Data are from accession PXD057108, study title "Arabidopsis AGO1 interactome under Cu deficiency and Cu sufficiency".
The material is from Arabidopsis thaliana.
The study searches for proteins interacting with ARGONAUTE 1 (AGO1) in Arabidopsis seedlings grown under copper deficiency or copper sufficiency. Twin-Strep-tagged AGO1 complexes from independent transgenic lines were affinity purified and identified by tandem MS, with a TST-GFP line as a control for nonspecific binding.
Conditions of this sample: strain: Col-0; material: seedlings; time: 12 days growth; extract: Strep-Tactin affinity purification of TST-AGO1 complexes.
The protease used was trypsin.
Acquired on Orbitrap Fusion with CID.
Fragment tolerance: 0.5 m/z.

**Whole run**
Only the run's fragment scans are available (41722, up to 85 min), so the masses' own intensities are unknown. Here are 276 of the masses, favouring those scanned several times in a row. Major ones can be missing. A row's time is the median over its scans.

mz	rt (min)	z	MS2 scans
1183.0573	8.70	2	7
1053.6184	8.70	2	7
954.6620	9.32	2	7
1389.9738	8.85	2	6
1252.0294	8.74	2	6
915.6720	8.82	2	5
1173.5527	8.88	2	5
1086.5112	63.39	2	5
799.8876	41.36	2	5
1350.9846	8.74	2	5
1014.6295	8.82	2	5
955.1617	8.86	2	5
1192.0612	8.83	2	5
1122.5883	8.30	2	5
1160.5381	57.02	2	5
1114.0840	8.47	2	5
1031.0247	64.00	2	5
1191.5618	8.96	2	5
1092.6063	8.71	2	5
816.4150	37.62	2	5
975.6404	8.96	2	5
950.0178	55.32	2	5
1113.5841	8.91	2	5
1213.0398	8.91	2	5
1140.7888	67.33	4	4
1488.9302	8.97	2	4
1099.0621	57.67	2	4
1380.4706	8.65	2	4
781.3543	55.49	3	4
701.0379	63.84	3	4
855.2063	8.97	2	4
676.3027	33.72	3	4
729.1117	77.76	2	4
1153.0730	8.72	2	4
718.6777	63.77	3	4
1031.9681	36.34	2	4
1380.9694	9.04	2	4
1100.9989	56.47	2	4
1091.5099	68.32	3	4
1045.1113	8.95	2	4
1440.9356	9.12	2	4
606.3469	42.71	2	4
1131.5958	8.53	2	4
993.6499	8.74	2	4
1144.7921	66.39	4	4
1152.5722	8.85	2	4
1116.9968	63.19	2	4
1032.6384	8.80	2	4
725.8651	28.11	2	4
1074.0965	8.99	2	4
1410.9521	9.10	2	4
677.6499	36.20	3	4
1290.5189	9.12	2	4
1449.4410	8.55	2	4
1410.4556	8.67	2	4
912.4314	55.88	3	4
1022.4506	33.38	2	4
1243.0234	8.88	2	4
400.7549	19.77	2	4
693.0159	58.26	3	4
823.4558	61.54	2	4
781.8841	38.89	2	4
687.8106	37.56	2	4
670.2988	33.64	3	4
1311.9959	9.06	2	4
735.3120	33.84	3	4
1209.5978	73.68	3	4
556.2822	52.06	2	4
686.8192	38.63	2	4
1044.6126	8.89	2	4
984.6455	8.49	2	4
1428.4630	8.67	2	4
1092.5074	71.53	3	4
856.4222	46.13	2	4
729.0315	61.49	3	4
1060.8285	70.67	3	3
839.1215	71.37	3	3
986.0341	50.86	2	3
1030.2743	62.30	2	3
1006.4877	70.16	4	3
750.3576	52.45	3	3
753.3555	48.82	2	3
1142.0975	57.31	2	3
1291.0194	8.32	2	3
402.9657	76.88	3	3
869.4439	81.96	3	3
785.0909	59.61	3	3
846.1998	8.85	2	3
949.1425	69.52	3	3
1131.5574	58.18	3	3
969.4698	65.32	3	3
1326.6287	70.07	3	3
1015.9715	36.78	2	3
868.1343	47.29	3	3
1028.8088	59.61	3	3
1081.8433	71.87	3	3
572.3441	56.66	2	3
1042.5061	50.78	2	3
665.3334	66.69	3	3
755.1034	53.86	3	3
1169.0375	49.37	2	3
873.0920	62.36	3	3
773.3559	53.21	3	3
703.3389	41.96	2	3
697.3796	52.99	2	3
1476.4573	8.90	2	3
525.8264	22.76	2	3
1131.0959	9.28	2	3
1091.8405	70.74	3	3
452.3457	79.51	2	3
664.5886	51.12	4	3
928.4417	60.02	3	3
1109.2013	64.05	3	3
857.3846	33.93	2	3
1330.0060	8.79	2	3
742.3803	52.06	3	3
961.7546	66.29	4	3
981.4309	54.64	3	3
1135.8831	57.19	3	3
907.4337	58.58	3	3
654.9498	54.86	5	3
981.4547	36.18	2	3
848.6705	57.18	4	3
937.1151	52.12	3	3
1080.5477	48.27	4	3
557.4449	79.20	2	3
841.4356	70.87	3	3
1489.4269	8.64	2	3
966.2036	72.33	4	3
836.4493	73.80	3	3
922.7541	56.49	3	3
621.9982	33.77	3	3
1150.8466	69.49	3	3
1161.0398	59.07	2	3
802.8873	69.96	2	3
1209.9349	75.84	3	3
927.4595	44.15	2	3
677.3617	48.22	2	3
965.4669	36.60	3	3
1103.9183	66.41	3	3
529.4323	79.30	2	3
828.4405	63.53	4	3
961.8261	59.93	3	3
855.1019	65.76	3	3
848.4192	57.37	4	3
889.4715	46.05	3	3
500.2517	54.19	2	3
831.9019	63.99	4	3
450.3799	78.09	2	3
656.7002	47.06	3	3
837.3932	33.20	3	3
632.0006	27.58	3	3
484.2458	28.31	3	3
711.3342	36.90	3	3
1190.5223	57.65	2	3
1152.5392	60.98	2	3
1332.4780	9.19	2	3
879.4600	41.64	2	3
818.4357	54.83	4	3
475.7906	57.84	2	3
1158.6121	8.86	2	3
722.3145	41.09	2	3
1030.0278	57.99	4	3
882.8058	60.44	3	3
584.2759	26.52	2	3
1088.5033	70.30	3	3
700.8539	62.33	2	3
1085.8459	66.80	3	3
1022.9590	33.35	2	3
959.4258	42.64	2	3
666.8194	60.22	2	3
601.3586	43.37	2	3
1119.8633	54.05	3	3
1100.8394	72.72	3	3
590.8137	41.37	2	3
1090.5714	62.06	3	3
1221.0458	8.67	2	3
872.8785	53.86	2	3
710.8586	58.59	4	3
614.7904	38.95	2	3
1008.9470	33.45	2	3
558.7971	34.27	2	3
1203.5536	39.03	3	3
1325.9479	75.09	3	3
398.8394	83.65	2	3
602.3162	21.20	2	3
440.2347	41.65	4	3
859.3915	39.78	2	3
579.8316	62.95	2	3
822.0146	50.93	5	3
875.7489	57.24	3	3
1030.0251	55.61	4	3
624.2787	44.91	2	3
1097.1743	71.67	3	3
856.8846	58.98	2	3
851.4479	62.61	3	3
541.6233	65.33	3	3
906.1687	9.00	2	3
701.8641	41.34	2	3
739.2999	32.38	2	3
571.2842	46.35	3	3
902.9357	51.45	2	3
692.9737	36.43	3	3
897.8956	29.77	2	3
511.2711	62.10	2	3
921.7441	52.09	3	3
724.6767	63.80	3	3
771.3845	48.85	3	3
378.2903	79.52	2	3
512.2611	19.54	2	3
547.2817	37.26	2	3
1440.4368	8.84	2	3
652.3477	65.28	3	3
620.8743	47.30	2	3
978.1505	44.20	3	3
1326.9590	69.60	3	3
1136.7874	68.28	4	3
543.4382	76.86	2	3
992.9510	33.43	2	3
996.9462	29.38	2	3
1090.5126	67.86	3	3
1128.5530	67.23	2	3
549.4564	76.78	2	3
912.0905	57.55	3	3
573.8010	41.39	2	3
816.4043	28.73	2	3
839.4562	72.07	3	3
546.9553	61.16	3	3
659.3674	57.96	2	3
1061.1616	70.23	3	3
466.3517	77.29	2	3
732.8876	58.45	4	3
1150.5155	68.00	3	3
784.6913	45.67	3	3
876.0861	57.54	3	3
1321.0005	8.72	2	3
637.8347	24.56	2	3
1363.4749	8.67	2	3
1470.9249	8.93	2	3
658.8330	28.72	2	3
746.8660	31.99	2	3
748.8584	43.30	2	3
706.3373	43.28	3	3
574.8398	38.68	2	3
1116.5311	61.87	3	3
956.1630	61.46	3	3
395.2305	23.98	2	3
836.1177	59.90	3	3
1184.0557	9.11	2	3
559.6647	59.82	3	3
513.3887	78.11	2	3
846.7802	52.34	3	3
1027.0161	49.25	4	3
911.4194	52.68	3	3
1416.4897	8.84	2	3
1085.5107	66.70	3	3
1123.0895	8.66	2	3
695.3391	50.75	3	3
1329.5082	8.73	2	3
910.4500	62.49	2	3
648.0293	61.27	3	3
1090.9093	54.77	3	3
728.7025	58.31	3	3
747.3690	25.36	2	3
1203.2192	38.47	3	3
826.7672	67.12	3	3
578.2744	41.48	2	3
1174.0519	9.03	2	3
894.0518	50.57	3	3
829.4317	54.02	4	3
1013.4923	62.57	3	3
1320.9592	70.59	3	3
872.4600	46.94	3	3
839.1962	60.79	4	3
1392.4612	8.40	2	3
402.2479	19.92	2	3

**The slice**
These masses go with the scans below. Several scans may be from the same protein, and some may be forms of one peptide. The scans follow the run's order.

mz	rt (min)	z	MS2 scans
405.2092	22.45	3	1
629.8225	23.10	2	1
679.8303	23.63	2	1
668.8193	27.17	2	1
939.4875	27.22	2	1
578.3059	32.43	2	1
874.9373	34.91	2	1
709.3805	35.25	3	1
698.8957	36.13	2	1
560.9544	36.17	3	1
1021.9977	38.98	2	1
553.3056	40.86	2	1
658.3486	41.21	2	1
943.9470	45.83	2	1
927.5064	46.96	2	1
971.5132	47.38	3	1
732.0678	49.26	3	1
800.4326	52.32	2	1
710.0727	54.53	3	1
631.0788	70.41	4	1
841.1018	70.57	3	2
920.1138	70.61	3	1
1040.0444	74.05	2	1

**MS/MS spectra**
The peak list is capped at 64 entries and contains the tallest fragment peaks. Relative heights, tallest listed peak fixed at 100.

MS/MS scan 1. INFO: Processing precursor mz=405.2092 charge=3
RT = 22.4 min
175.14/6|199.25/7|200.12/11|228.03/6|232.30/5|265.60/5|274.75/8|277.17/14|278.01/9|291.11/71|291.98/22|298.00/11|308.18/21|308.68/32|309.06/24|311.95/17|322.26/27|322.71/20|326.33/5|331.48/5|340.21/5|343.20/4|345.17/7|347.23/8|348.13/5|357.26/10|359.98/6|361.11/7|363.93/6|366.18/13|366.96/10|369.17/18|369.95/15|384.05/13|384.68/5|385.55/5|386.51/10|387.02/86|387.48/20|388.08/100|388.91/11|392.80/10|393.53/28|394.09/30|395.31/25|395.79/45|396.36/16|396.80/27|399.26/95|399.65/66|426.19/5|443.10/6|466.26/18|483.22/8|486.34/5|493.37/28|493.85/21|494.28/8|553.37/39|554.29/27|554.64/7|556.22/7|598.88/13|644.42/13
Candidates:
  QPHQGISAYGR	confident
Ion assignments: 175.14 [y(1)], 232.30 [y(2)], 274.75 [b(5)++], 277.17 [y(5)++], 331.48 [b(6)++], 345.17 [b(3)-H2O], 399.26 [prec-H2O+++], 466.26 [y(4)], 553.37 [y(5)]

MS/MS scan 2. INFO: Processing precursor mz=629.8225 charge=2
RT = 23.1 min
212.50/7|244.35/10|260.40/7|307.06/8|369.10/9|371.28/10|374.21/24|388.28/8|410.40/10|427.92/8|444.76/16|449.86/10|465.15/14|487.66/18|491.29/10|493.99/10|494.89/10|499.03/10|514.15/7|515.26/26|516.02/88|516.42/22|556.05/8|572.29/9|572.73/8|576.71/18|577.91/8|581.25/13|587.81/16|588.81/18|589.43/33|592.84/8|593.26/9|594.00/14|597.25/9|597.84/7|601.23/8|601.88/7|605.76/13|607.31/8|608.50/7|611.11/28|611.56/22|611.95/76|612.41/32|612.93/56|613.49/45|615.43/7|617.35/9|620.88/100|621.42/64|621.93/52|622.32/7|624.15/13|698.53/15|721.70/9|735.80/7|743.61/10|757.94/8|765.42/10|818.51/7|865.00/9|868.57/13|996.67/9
Candidates:
  QMQQQQLQAR	confident
Ion assignments: 260.40 [b(2)], 371.28 [b(3)-NH3], 374.21 [y(3)], 388.28 [b(3)], 516.02 [b(4)], 615.43 [y(5)], 620.88 [prec-H2O++], 743.61 [y(6)], 868.57 [b(7)-NH3]

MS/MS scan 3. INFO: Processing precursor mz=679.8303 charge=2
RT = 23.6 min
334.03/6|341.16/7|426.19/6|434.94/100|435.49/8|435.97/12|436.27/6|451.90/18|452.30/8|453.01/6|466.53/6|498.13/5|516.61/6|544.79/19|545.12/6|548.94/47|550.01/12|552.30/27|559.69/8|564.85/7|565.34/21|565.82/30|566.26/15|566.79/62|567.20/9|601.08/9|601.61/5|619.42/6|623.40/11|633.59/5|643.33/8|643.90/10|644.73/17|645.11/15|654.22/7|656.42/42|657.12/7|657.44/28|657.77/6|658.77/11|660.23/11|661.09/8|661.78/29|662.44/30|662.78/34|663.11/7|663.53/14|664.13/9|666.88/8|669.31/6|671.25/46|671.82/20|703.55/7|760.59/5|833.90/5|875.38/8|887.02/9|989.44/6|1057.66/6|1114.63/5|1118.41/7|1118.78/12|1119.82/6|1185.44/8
Candidates:
  LQQDSMPQQQR	fairly confident
Ion assignments: 623.40 [y(10)++], 656.42 [y(5)], 671.25 [prec-H2O++], 989.44 [y(8)]

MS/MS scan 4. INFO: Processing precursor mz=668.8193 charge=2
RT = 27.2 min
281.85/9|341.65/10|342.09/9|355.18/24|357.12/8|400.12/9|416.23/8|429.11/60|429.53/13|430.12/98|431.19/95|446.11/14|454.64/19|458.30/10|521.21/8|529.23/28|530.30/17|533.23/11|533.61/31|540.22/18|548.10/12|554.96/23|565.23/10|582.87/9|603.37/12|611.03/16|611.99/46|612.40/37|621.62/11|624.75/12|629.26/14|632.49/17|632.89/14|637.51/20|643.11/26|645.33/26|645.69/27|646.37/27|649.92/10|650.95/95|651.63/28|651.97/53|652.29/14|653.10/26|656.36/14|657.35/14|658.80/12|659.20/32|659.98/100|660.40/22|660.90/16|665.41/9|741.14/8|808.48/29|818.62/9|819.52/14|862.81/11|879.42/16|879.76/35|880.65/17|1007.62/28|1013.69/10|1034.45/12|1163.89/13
Candidates:
  NSQQAYDNLQR	confident
Ion assignments: 416.23 [y(3)], 458.30 [b(4)], 529.23 [b(5)], 611.99 [y(10)++], 645.33 [y(5)], 659.98 [prec-H2O++], 808.48 [y(6)], 879.76 [y(7)], 880.65 [y(7) M+1], 1007.62 [y(8)], 1034.45 [b(9)]

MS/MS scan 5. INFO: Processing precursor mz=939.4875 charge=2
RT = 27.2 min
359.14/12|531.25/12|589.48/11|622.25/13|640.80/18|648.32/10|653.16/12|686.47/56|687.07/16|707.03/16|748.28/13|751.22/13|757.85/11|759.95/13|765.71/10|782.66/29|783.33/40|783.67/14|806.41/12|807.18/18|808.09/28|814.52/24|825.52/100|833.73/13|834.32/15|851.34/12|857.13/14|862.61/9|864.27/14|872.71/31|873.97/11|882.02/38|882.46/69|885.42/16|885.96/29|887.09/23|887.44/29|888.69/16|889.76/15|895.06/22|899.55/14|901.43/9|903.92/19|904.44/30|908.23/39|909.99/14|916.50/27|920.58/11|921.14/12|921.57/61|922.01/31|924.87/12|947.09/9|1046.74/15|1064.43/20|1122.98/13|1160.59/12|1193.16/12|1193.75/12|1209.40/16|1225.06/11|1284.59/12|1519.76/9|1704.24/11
Candidates:
  LAEGESDYKAKPTEAIR	confident
Ion assignments: 359.14 [y(3)], 589.48 [y(5)], 686.47 [y(6)], 783.33 [y(14)++], 814.52 [y(7)], 885.42 [y(8)], 1064.43 [b(10)], 1519.76 [b(14)]

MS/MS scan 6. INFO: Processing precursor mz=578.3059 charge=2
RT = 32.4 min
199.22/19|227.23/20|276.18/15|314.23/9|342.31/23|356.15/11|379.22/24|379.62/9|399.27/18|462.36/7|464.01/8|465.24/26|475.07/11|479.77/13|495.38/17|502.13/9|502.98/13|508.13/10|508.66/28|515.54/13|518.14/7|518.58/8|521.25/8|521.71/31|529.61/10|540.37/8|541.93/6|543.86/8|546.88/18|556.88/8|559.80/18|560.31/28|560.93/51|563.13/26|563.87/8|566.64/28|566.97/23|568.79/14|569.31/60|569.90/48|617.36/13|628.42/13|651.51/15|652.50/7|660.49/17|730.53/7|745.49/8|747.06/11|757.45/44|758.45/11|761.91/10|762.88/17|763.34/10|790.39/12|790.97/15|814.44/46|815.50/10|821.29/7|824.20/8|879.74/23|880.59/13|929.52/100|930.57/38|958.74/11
Candidates:
  ILDGPPGTTER	confident
Ion assignments: 199.22 [a(2)], 227.23 [b(2)], 314.23 [a(3)], 342.31 [b(3)], 379.22 [y(7)++], 399.27 [b(4)], 465.24 [y(9)++], 521.71 [y(10)++], 569.31 [prec-H2O++], 660.49 [y(6)], 757.45 [y(7)], 758.45 [y(7) M+1], 814.44 [y(8)], 815.50 [y(8) M+1], 929.52 [y(9)], 930.57 [y(9) M+1]

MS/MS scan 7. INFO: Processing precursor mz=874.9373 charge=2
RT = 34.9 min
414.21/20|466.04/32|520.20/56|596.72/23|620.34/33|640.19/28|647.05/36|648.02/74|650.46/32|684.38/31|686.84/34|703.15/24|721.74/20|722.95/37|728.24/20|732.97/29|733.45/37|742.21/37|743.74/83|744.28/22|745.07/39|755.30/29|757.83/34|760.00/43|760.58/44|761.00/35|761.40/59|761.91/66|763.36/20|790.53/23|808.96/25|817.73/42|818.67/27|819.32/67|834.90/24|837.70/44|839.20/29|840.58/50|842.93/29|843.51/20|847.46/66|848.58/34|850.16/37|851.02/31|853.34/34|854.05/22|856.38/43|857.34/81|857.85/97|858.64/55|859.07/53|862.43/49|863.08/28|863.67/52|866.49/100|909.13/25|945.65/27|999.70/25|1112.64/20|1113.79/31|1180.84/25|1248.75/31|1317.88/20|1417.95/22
Candidates:
  LSNVSNSSINGGVGMNAK	fairly confident
Ion assignments: 414.21 [b(4)], 520.20 [y(5)], 684.38 [b(7)-H2O], 733.45 [y(8)], 847.46 [y(9)], 848.58 [y(9) M+1], 1112.64 [b(12)-H2O], 1248.75 [y(13)]

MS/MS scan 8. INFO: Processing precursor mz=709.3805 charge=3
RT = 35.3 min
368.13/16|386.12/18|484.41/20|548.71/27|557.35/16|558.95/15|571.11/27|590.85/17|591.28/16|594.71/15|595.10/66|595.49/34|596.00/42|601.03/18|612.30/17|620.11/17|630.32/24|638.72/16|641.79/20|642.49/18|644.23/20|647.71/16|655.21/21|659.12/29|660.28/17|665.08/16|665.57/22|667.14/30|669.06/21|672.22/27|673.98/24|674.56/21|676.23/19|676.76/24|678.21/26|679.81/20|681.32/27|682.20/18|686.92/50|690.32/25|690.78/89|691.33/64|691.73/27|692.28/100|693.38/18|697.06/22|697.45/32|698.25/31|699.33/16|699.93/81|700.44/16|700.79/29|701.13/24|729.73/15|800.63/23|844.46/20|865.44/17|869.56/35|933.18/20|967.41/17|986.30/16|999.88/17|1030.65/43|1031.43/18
Candidates:
  RPADNSINVETEAVKLQNK	confident
Ion assignments: 548.71 [b(10)++], 630.32 [y(5)], 686.92 [y(12)++], 800.63 [y(7)], 869.56 [b(16)++], 967.41 [b(9)], 1030.65 [y(9)]

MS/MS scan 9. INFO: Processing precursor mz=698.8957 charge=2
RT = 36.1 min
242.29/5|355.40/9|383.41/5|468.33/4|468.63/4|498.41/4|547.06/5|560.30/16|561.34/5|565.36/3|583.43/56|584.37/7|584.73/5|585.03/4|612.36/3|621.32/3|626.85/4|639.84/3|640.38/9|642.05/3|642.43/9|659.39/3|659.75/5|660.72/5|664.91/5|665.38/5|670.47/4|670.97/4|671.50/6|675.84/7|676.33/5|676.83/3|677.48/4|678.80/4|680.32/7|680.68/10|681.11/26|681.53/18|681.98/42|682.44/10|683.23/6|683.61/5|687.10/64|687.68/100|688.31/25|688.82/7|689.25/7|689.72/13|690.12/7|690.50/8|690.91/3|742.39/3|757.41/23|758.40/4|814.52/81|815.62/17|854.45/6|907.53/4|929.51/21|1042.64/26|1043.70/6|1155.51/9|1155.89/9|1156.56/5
Compared with scan 6, this peptide measures about 241.18 Da heavier. Shared peaks include scan 6's y(7), y(8) and y(9). Shifted by that mass: scan 6's b(2) to 468.33 (b(4) here), b(3) to 583.43 (b(5) here), b(4) to 640.38 (b(6) here).
Candidates:
  IKILDGPPGTTER	confident
Ion assignments: 242.29 [b(2)], 355.40 [b(3)], 468.33 [b(4)], 565.36 [b(5)-H2O], 583.43 [b(5)], 584.37 [b(5) M+1], 640.38 [b(6)], 642.43 [y(12)++ or y(6)-H2O], 689.72 [prec-H2O++], 757.41 [y(7)], 758.40 [y(7) M+1], 814.52 [y(8)], 815.62 [y(8) M+1], 929.51 [y(9)], 1042.64 [y(10)], 1043.70 [y(10) M+1], 1155.89 [y(11)]

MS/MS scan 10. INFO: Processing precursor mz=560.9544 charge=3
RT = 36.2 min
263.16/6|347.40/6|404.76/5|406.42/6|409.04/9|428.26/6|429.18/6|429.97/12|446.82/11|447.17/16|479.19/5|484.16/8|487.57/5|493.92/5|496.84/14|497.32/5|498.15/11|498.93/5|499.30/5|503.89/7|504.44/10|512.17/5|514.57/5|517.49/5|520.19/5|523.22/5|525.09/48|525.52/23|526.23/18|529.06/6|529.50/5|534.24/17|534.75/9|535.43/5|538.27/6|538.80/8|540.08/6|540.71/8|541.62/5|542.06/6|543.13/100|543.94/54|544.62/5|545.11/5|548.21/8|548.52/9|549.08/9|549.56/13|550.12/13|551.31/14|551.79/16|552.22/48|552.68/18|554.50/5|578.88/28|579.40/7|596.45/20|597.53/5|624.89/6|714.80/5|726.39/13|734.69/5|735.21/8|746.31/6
Candidates:
  IVDGLDGEASQAPPPSK	fairly confident
Ion assignments: 428.26 [y(4)], 498.15 [b(5)], 525.09 [y(5)], 543.13 [b(11)++], 578.88 [b(12)++], 596.45 [y(6)], 597.53 [y(6) M+1]

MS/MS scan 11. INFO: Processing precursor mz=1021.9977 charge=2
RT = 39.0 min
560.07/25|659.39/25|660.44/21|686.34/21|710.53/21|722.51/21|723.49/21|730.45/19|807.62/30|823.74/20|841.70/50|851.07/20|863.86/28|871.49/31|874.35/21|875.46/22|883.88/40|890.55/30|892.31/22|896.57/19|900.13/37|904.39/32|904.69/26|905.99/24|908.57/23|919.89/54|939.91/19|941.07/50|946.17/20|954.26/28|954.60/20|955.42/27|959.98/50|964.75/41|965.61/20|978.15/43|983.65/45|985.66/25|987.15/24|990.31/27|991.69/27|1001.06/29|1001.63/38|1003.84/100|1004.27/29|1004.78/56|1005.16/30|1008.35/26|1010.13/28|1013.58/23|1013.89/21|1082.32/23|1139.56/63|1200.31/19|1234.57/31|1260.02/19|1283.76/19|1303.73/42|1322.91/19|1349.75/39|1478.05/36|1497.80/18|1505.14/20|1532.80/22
Candidates:
  RSGGGMGGPGGPGNPLQFGQSK	fairly confident
Ion assignments: 807.62 [y(7)], 841.70 [b(19)++], 871.49 [b(11)], 904.39 [y(8)], 1139.56 [b(14)], 1349.75 [b(16)], 1497.80 [y(16)]

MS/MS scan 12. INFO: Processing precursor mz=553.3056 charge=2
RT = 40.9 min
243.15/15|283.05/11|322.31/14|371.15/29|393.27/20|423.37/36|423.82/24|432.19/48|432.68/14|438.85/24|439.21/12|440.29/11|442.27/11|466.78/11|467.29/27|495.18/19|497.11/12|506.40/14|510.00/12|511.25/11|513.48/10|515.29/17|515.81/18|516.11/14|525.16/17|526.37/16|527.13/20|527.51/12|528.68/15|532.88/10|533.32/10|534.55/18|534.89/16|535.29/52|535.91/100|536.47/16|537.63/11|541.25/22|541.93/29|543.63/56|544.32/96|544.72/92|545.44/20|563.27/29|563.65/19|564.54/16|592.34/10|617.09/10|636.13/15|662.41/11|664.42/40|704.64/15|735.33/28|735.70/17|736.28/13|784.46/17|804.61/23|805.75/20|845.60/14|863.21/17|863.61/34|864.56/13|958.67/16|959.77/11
Candidates:
  LEQATGLAFR	confident
Ion assignments: 243.15 [b(2)], 322.31 [y(2)], 371.15 [b(3)], 393.27 [y(3)], 432.19 [y(8)++], 442.27 [b(4)], 506.40 [y(4)], 544.32 [prec-H2O++], 563.27 [y(5)], 664.42 [y(6)], 735.33 [y(7)], 784.46 [b(8)], 863.61 [y(8)], 864.56 [y(8) M+1]

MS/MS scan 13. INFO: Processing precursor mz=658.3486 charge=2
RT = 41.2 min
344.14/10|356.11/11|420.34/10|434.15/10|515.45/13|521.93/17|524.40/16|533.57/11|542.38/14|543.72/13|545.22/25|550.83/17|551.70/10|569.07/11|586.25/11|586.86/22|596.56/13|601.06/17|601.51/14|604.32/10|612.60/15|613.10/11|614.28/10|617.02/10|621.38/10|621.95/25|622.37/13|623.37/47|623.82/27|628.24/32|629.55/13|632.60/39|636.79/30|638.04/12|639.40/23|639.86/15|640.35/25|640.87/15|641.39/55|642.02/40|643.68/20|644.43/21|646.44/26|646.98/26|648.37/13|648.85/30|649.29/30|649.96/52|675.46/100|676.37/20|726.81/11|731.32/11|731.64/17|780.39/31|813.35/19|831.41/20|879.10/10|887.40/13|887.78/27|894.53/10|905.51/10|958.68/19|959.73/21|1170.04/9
Candidates:
  EIEIGVPSSTQR	fairly confident
Ion assignments: 344.14 [a(3)], 524.40 [b(5)-H2O], 542.38 [b(5)], 623.37 [b(6)-H2O], 641.39 [b(6)], 649.29 [prec-H2O++], 675.46 [y(6)], 676.37 [y(6) M+1], 831.41 [y(8)], 894.53 [b(9)-H2O]

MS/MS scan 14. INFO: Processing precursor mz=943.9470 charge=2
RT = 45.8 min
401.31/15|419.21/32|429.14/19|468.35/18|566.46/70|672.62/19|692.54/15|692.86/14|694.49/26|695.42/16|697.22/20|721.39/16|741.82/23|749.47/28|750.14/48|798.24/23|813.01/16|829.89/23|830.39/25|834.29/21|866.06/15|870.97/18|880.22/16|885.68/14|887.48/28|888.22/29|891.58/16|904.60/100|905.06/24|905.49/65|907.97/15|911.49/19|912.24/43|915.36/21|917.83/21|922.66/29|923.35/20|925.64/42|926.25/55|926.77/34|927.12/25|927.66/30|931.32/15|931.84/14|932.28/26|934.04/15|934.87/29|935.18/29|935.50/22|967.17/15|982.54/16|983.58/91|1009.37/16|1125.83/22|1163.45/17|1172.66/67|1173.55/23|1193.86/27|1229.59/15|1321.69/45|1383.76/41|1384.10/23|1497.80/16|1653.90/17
Against scan 11, the neutral mass is about 156.10 Da lighter. Shared peaks include that scan's y(8) and y(16). Shifted by that mass: scan 11's b(14) to 983.58 (b(13) here).
Candidates:
  SGGGMGGPGGPGNPLQFGQSK	fairly confident
Ion assignments: 401.31 [y(4)-H2O], 419.21 [y(4)], 566.46 [y(5)], 692.54 [y(14)++], 694.49 [y(6)], 695.42 [y(6) M+1], 749.47 [y(16)++], 887.48 [y(8)-NH3], 904.60 [y(8)], 935.18 [prec-H2O++], 983.58 [b(13)], 1172.66 [y(11)], 1173.55 [y(11) M+1], 1229.59 [y(12)], 1321.69 [b(16)], 1383.76 [y(14)], 1497.80 [y(16)], 1653.90 [b(19)]

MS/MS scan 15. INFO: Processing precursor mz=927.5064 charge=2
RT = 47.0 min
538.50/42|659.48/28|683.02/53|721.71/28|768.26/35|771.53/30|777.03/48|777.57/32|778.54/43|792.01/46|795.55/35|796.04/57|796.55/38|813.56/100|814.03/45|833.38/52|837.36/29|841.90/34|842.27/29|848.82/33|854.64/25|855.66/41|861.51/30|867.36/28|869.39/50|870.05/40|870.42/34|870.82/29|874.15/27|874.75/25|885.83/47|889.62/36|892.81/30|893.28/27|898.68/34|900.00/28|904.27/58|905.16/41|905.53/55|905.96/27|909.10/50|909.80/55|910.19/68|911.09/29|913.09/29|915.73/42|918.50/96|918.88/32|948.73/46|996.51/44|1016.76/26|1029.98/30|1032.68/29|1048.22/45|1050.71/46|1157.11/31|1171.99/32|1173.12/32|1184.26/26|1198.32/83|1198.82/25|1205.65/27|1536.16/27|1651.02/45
Candidates:
  TAEGAQAALADPVKVIDGK	fairly confident
Ion assignments: 659.48 [y(6)], 777.03 [y(16)++], 813.56 [b(9)], 841.90 [y(17)++], 854.64 [b(18)++], 855.66 [y(8)], 918.50 [prec-H2O++], 1651.02 [b(17)]

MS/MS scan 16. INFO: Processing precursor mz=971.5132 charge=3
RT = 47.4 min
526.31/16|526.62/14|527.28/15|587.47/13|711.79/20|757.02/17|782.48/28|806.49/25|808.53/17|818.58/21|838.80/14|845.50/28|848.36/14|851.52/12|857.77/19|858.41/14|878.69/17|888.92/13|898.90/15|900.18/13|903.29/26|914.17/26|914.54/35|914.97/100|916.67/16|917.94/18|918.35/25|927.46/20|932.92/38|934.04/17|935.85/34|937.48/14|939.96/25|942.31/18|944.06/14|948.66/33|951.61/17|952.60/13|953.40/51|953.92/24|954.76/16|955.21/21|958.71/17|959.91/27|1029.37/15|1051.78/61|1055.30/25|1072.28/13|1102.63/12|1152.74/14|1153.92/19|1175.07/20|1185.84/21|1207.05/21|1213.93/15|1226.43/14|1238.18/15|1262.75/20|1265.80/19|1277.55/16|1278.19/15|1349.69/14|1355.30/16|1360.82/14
Candidates:
  VFDTTLRDGEQSPGGSLTPPQKLEIAR	fairly confident
Ion assignments: 526.62 [y(9)++], 782.48 [y(15)++], 857.77 [y(7)], 948.66 [b(8)], 1051.78 [y(9)], 1152.74 [y(10)], 1262.75 [b(11)], 1265.80 [y(11)], 1349.69 [b(12)]

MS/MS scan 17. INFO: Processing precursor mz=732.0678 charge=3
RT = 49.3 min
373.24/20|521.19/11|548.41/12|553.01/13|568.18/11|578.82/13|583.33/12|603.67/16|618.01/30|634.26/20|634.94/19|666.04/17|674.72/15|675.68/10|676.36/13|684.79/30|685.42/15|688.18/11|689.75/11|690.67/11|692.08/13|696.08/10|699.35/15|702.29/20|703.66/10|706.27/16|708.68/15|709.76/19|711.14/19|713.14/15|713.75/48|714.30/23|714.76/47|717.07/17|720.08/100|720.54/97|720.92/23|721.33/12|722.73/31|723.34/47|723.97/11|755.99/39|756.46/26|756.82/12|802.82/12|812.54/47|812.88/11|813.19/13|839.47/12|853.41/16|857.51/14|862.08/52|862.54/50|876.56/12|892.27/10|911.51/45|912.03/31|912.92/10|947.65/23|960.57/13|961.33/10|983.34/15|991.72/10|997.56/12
Candidates:
  TDGVVVIAATNRPDSIEPALR	fairly confident
Ion assignments: 373.24 [b(4)], 521.19 [b(11)++], 634.26 [y(11)++], 684.79 [y(12)++], 720.54 [y(13)++], 755.99 [y(14)++], 812.54 [y(15)++], 862.08 [y(16)++], 911.51 [y(17)++], 997.56 [y(9)]

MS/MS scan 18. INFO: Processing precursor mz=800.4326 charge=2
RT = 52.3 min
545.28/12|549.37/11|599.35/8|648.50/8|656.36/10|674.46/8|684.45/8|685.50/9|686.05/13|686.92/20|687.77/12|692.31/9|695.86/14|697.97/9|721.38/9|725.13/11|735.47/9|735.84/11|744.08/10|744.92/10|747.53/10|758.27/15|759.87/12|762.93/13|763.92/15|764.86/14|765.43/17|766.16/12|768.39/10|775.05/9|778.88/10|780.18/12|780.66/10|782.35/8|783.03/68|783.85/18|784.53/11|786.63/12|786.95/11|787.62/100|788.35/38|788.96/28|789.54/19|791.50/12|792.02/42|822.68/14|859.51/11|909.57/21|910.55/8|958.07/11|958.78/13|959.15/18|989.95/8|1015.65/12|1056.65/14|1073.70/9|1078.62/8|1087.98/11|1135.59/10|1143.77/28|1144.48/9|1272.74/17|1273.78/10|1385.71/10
Candidates:
  ILVEELNNNLQGSR selected as M+1	leaning
Ion assignments: 656.36 [y(6)-H2O], 674.46 [y(6)], 686.92 [y(12)++], 788.35 [y(7)], 1015.65 [y(9)], 1135.59 [b(10)-NH3], 1144.48 [y(10)]

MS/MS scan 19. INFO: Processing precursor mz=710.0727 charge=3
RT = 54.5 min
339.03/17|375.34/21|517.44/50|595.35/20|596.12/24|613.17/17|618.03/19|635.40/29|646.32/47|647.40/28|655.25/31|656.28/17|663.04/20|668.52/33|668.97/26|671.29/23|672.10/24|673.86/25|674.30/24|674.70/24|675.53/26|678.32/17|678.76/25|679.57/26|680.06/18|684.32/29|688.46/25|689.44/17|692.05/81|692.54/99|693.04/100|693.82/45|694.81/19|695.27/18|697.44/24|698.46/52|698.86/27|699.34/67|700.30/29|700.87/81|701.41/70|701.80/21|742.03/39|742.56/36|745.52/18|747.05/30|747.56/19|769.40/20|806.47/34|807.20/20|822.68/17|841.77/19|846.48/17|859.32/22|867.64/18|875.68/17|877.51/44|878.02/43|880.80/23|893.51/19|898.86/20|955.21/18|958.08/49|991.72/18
Candidates:
  GLVLLSQSLKETGGVEAASLR	fairly confident
Ion assignments: 375.34 [y(3)], 517.44 [y(5)], 635.40 [b(12)++], 646.32 [y(6)], 692.54 [b(14)++], 742.03 [b(15)++], 745.52 [y(7)], 806.47 [b(16)++], 859.32 [y(9)], 877.51 [b(18)++], 893.51 [b(9)-H2O]

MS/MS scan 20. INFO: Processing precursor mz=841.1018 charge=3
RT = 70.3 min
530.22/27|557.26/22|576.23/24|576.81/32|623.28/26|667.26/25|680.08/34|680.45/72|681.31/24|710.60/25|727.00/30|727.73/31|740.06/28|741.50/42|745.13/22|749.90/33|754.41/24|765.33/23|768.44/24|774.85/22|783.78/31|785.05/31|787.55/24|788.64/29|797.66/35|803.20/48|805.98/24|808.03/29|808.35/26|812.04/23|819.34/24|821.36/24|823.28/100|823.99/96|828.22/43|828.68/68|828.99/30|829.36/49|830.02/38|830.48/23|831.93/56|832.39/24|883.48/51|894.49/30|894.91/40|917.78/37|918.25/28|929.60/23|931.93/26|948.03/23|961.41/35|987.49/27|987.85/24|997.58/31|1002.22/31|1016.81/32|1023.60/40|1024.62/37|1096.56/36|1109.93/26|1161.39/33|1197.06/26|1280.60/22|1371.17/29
Candidates:
  EAMDKLVEVLLEKETIGGDEFR	confident
Ion assignments: 557.26 [b(5)-H2O], 623.28 [y(5)], 680.45 [y(6)], 681.31 [y(6) M+1], 745.13 [y(13)-H2O++], 749.90 [b(13)++], 774.85 [y(20)+++], 787.55 [b(7)], 894.49 [y(8)], 917.78 [y(16)++], 1023.60 [y(9)], 1161.39 [y(20)++], 1197.06 [y(21)++], 1280.60 [y(11)]

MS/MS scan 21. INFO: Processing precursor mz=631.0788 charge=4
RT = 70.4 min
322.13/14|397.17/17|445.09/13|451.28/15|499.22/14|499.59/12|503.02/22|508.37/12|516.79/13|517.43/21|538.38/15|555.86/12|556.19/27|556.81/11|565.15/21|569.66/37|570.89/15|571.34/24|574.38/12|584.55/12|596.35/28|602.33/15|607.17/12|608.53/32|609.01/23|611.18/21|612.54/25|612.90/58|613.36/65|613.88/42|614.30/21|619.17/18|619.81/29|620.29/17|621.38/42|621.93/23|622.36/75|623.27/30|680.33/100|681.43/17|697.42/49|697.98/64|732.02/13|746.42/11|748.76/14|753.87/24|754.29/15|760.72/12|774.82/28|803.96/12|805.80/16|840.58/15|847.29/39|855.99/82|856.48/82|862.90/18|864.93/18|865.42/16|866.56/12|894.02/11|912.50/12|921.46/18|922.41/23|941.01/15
Candidates:
  EAMDKLVEVLLEKETIGGDEFR	fairly confident
Ion assignments: 322.13 [y(2)], 451.28 [y(3)], 508.37 [b(9)++], 621.38 [b(11)++], 680.33 [y(6)], 681.43 [y(6) M+1], 697.42 [y(12)++], 753.87 [y(13)++], 855.99 [b(15)-H2O++], 864.93 [b(15)++], 921.46 [b(16)++]

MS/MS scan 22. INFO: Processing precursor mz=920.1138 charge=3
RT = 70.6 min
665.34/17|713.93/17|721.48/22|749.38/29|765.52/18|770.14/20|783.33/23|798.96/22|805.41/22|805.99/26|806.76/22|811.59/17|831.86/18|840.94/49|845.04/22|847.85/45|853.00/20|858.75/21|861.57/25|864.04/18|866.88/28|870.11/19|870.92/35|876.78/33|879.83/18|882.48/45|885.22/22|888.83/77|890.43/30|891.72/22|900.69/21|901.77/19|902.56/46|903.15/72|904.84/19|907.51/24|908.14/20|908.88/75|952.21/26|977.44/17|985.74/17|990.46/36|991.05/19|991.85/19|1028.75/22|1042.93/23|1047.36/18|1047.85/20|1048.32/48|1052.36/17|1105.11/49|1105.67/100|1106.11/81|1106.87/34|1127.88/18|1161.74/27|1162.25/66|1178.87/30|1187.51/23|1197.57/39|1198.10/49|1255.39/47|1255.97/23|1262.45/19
Candidates:
  YSDALDDLNAAIEADPALSEAYFKR	fairly confident
Ion assignments: 665.34 [b(6)], 805.41 [y(14)++], 840.94 [y(15)++], 876.78 [y(16)++], 990.46 [y(18)++ or b(9)-NH3], 1047.85 [y(19)++], 1105.11 [y(20)++], 1161.74 [y(21)++], 1197.57 [y(22)++], 1262.45 [b(12)]

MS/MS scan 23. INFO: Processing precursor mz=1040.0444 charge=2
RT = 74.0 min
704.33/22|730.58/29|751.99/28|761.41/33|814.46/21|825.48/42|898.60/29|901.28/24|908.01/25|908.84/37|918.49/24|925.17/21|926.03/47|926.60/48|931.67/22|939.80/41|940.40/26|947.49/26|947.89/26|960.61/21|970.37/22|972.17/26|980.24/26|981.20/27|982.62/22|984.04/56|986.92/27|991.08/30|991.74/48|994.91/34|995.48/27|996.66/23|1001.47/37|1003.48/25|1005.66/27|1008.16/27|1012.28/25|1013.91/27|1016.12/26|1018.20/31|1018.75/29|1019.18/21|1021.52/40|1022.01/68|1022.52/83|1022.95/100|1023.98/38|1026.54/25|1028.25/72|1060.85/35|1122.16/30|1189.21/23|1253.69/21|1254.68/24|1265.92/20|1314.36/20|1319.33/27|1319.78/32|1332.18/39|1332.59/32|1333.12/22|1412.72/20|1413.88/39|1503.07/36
Candidates:
  ANAPSIIFFDEIDSLASIR	fairly confident
Ion assignments: 761.41 [y(7)], 814.46 [b(8)], 947.49 [y(17)++], 1003.48 [y(9)], 1412.72 [y(12)]

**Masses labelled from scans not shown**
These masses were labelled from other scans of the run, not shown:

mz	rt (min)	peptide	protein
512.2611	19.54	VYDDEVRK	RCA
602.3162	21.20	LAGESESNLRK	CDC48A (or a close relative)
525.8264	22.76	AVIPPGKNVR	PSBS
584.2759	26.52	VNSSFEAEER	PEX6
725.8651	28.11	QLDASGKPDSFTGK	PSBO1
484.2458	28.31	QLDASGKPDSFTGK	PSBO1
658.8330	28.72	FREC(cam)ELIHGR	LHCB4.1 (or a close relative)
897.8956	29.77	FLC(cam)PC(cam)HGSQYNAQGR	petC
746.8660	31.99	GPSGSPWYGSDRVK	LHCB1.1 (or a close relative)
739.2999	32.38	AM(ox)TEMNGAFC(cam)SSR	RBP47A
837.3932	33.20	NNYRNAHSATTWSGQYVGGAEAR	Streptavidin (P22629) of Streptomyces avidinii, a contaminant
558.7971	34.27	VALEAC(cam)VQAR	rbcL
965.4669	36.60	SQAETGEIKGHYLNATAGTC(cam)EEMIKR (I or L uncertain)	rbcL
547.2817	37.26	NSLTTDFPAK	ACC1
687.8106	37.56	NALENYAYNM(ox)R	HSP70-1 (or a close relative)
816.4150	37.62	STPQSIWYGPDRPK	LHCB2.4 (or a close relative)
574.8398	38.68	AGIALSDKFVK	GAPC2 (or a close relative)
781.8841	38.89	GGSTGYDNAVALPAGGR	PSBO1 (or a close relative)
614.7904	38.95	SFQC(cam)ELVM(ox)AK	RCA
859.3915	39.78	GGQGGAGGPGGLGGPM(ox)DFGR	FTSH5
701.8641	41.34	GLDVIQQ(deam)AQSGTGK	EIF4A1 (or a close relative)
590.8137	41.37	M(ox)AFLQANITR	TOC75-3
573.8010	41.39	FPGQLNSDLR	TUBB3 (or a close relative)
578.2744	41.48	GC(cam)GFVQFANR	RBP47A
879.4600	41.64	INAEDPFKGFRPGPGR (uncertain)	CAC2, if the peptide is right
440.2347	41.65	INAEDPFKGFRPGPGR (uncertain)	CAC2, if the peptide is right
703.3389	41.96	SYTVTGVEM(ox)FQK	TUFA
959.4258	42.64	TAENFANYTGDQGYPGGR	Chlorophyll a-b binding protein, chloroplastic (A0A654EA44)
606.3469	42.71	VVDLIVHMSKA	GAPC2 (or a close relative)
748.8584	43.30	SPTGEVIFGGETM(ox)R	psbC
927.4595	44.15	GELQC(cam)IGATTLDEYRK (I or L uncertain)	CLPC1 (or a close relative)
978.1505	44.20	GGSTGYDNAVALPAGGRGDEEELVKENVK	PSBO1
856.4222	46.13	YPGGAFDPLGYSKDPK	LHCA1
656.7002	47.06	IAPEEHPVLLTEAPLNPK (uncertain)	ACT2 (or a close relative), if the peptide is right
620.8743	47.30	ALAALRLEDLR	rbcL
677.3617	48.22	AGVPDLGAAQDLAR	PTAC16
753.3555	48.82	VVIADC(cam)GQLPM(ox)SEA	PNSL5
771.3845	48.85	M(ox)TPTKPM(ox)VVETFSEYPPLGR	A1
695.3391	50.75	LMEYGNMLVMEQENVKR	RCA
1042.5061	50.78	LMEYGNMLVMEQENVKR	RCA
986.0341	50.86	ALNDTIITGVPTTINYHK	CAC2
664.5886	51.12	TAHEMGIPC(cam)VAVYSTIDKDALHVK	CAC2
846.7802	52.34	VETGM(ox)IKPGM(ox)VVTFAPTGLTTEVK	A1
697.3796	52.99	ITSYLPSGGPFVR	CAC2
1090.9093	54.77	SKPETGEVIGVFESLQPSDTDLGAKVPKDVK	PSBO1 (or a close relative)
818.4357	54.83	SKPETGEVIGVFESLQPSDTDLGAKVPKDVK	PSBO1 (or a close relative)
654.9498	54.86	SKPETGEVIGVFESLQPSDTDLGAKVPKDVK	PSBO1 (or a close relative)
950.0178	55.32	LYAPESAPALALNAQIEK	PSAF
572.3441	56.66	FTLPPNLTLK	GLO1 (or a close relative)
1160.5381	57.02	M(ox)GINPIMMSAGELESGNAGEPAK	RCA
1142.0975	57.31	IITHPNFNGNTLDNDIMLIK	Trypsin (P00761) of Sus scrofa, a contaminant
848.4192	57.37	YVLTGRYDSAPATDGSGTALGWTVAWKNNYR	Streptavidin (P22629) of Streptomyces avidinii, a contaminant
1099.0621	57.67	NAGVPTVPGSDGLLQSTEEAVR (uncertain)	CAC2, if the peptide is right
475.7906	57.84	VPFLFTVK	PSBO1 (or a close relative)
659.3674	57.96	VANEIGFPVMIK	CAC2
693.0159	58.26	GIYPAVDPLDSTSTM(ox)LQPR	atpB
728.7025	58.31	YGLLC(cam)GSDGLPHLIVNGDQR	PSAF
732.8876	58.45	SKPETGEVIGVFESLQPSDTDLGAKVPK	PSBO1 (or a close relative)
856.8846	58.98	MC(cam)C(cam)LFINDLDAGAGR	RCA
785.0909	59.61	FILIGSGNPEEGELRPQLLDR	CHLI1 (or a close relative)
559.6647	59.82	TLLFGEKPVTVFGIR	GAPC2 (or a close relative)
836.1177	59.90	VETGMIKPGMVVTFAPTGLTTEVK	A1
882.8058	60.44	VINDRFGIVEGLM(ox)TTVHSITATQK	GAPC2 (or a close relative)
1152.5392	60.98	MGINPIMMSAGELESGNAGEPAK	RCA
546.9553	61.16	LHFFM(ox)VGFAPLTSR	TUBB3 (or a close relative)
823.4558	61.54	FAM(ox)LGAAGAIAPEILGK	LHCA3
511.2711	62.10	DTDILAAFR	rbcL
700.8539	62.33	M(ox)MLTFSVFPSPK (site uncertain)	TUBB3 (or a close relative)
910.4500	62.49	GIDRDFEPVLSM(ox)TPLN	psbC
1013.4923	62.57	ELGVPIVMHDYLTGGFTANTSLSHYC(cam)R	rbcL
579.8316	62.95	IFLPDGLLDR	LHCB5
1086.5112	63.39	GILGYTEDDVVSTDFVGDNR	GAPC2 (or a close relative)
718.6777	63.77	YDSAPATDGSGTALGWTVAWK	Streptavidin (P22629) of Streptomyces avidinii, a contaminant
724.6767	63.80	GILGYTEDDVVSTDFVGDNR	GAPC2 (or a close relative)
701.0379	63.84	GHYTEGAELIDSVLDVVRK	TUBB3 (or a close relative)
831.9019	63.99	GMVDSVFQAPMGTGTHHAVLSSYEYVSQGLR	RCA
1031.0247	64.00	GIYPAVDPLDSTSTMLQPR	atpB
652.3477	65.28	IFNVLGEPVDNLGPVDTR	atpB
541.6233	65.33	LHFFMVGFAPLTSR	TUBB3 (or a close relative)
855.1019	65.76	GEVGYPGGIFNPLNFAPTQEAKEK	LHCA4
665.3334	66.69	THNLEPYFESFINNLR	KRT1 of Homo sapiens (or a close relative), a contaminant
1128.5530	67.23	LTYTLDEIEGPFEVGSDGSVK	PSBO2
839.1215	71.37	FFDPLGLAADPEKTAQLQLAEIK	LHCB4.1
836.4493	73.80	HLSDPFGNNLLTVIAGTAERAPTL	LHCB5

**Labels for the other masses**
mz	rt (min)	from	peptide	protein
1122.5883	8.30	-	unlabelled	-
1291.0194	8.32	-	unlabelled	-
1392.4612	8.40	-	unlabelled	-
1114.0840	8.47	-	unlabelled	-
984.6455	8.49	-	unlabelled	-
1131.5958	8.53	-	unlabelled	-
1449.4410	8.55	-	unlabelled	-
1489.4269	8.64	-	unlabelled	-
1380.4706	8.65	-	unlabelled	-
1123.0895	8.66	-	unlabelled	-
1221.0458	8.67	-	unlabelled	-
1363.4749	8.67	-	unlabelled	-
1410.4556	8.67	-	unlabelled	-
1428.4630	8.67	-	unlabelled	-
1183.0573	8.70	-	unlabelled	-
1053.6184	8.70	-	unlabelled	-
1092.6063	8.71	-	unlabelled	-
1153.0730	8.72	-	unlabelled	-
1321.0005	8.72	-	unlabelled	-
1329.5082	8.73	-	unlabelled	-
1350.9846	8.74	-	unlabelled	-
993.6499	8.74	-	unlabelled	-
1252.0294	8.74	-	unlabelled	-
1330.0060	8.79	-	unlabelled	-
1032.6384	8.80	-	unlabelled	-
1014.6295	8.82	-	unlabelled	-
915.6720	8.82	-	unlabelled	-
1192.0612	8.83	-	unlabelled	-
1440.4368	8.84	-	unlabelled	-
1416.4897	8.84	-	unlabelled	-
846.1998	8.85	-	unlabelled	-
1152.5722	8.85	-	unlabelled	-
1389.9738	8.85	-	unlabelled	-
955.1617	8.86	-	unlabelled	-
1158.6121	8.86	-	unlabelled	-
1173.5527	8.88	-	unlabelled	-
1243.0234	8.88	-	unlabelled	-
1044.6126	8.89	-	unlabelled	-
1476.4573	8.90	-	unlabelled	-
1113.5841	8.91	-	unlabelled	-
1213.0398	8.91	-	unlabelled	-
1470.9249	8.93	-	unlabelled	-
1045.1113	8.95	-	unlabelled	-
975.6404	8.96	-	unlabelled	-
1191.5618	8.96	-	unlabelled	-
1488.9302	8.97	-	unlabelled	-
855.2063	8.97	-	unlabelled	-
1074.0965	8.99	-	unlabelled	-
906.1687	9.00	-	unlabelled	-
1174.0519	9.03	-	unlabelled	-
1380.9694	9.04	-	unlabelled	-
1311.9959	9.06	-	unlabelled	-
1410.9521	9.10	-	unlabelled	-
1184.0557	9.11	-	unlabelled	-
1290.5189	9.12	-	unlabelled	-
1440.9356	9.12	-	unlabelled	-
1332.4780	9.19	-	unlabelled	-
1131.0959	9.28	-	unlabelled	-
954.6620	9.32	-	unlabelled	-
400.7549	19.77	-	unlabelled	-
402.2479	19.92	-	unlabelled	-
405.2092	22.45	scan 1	QPHQGISAYGR	FLK
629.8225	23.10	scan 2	QMQQQQLQAR	MED15A
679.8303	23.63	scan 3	LQQDSMPQQQR	MED15A
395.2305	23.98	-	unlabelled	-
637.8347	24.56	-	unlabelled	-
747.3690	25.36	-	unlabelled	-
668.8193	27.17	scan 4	NSQQAYDNLQR	HAC1
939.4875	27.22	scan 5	LAEGESDYKAKPTEAIR	TWD40-2
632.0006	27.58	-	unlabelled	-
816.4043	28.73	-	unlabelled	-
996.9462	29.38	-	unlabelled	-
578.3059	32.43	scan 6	ILDGPPGTTER	FLK
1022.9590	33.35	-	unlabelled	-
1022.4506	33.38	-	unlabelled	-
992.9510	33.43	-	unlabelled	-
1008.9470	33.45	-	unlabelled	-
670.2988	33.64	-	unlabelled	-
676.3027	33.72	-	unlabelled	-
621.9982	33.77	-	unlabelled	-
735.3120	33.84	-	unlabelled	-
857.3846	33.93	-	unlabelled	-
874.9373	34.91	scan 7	LSNVSNSSINGGVGMNAK	HAC1
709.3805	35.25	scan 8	RPADNSINVETEAVKLQNK	GBF-interacting protein 1 N-terminal domain-containing protein (Q9LVK1)
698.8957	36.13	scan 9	IKILDGPPGTTER	FLK
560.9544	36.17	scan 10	IVDGLDGEASQAPPPSK	FLK
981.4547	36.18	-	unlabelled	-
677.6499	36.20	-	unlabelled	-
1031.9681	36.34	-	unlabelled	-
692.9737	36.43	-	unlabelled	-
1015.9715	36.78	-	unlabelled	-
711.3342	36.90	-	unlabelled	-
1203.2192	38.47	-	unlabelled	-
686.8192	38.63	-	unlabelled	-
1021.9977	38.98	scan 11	RSGGGMGGPGGPGNPLQFGQSK	FTSH2
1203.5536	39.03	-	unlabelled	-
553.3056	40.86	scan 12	LEQATGLAFR	B3GALT12
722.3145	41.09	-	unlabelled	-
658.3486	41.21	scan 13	EIEIGVPSSTQR	CIP111
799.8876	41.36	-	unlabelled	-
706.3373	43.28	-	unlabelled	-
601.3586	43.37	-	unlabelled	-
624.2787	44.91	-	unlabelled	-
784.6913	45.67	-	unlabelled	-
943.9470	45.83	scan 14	SGGGMGGPGGPGNPLQFGQSK	FTSH2
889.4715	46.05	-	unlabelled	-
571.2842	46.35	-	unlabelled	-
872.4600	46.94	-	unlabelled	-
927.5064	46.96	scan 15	TAEGAQAALADPVKVIDGK	UBA2C
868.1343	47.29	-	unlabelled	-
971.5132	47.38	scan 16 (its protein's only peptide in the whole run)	VFDTTLRDGEQSPGGSLTPPQKLEIAR	MAM1 (rests on one peptide)
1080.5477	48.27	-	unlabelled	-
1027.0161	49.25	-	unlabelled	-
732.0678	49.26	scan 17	TDGVVVIAATNRPDSIEPALR	CIP111
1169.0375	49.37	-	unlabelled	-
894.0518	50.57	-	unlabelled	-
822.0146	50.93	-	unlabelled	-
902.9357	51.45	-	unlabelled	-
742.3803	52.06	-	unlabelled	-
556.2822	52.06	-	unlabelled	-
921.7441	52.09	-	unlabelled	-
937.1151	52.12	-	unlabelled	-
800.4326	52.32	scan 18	ILVEELNNNLQGSR selected as M+1 (uncertain)	-
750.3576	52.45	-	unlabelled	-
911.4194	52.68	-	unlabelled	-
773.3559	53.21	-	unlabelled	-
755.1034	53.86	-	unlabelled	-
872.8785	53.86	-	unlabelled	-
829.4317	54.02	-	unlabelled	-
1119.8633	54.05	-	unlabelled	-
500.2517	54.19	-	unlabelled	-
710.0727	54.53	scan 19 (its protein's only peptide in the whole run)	GLVLLSQSLKETGGVEAASLR	hypothetical protein (A0A7G2F177) (rests on one peptide)
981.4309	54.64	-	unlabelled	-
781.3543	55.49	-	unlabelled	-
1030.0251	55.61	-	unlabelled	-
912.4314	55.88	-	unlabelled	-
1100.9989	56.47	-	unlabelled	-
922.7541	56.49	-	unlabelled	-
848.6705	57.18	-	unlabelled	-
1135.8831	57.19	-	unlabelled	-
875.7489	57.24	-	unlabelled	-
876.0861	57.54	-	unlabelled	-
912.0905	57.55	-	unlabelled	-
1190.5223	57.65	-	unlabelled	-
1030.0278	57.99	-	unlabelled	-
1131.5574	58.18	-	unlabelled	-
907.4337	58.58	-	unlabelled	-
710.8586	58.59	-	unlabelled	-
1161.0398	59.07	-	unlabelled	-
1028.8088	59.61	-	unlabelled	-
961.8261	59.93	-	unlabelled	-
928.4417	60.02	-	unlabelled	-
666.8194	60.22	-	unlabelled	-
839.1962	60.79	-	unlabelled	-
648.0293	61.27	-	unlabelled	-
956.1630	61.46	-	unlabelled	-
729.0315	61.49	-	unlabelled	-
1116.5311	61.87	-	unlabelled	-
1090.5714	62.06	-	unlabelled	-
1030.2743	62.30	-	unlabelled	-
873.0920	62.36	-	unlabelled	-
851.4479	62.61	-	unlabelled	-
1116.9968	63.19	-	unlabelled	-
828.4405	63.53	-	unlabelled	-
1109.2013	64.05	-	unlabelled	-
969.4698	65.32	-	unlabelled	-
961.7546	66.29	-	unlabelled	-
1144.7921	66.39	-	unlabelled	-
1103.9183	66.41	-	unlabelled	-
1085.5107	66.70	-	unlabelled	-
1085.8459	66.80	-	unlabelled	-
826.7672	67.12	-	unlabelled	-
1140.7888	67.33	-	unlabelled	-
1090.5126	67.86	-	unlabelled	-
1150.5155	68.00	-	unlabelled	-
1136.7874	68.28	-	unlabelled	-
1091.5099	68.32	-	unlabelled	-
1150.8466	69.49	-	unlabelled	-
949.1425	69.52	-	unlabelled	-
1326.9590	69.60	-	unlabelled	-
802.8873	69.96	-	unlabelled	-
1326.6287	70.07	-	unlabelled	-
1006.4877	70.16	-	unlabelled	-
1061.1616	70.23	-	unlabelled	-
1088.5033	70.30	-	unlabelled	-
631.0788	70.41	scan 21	EAMDKLVEVLLEKETIGGDEFR	FTSH2
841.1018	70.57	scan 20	EAMDKLVEVLLEKETIGGDEFR	FTSH2
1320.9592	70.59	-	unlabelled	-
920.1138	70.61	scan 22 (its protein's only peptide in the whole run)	YSDALDDLNAAIEADPALSEAYFKR	P58IPK (rests on one peptide)
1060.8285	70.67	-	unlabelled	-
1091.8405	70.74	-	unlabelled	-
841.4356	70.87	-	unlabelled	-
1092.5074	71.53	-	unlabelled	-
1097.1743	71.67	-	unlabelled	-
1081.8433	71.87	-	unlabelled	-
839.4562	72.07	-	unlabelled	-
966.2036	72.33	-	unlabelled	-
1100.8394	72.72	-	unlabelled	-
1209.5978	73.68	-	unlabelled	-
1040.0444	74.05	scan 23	ANAPSIIFFDEIDSLASIR	CIP111
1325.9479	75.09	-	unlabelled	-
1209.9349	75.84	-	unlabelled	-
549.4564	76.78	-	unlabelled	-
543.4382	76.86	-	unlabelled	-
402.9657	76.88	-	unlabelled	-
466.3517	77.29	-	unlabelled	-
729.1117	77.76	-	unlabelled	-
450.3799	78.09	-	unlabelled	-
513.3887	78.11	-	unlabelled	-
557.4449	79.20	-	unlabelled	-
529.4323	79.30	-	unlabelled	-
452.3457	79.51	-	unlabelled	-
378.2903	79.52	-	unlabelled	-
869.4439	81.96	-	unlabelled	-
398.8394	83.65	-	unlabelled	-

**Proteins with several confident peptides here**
- Scans 1, 6, 9 and 10: 4 peptides of Flowering locus K homology domain (FLK, Q9SR13). These scans cover residues 220-232, 260-276 and 429-439 of its 577 residues.
- Scans 2 and 3: 2 peptides of Mediator of RNA polymerase II transcription subunit 15a (MED15A, F4I171). These scans cover residues 623-633 and 848-857 of its 1335 residues.
- Scans 4 and 7: 2 peptides of Histone acetyltransferase HAC1 (HAC1, Q9C5X9). These scans cover residues 303-320 and 334-344 of its 1697 residues.
- Scans 11, 14, 20 and 21: 3 peptides of ATP-dependent zinc metalloprotease FTSH 2, chloroplastic (FTSH2, O80860). These scans cover residues 192-213 and 642-663 of its 695 residues.
- Scans 13, 17 and 23: 3 peptides of Calmodulin-interacting protein 111 (CIP111, Q9LET7). These scans cover residues 518-538, 546-557 and 815-833 of its 1022 residues.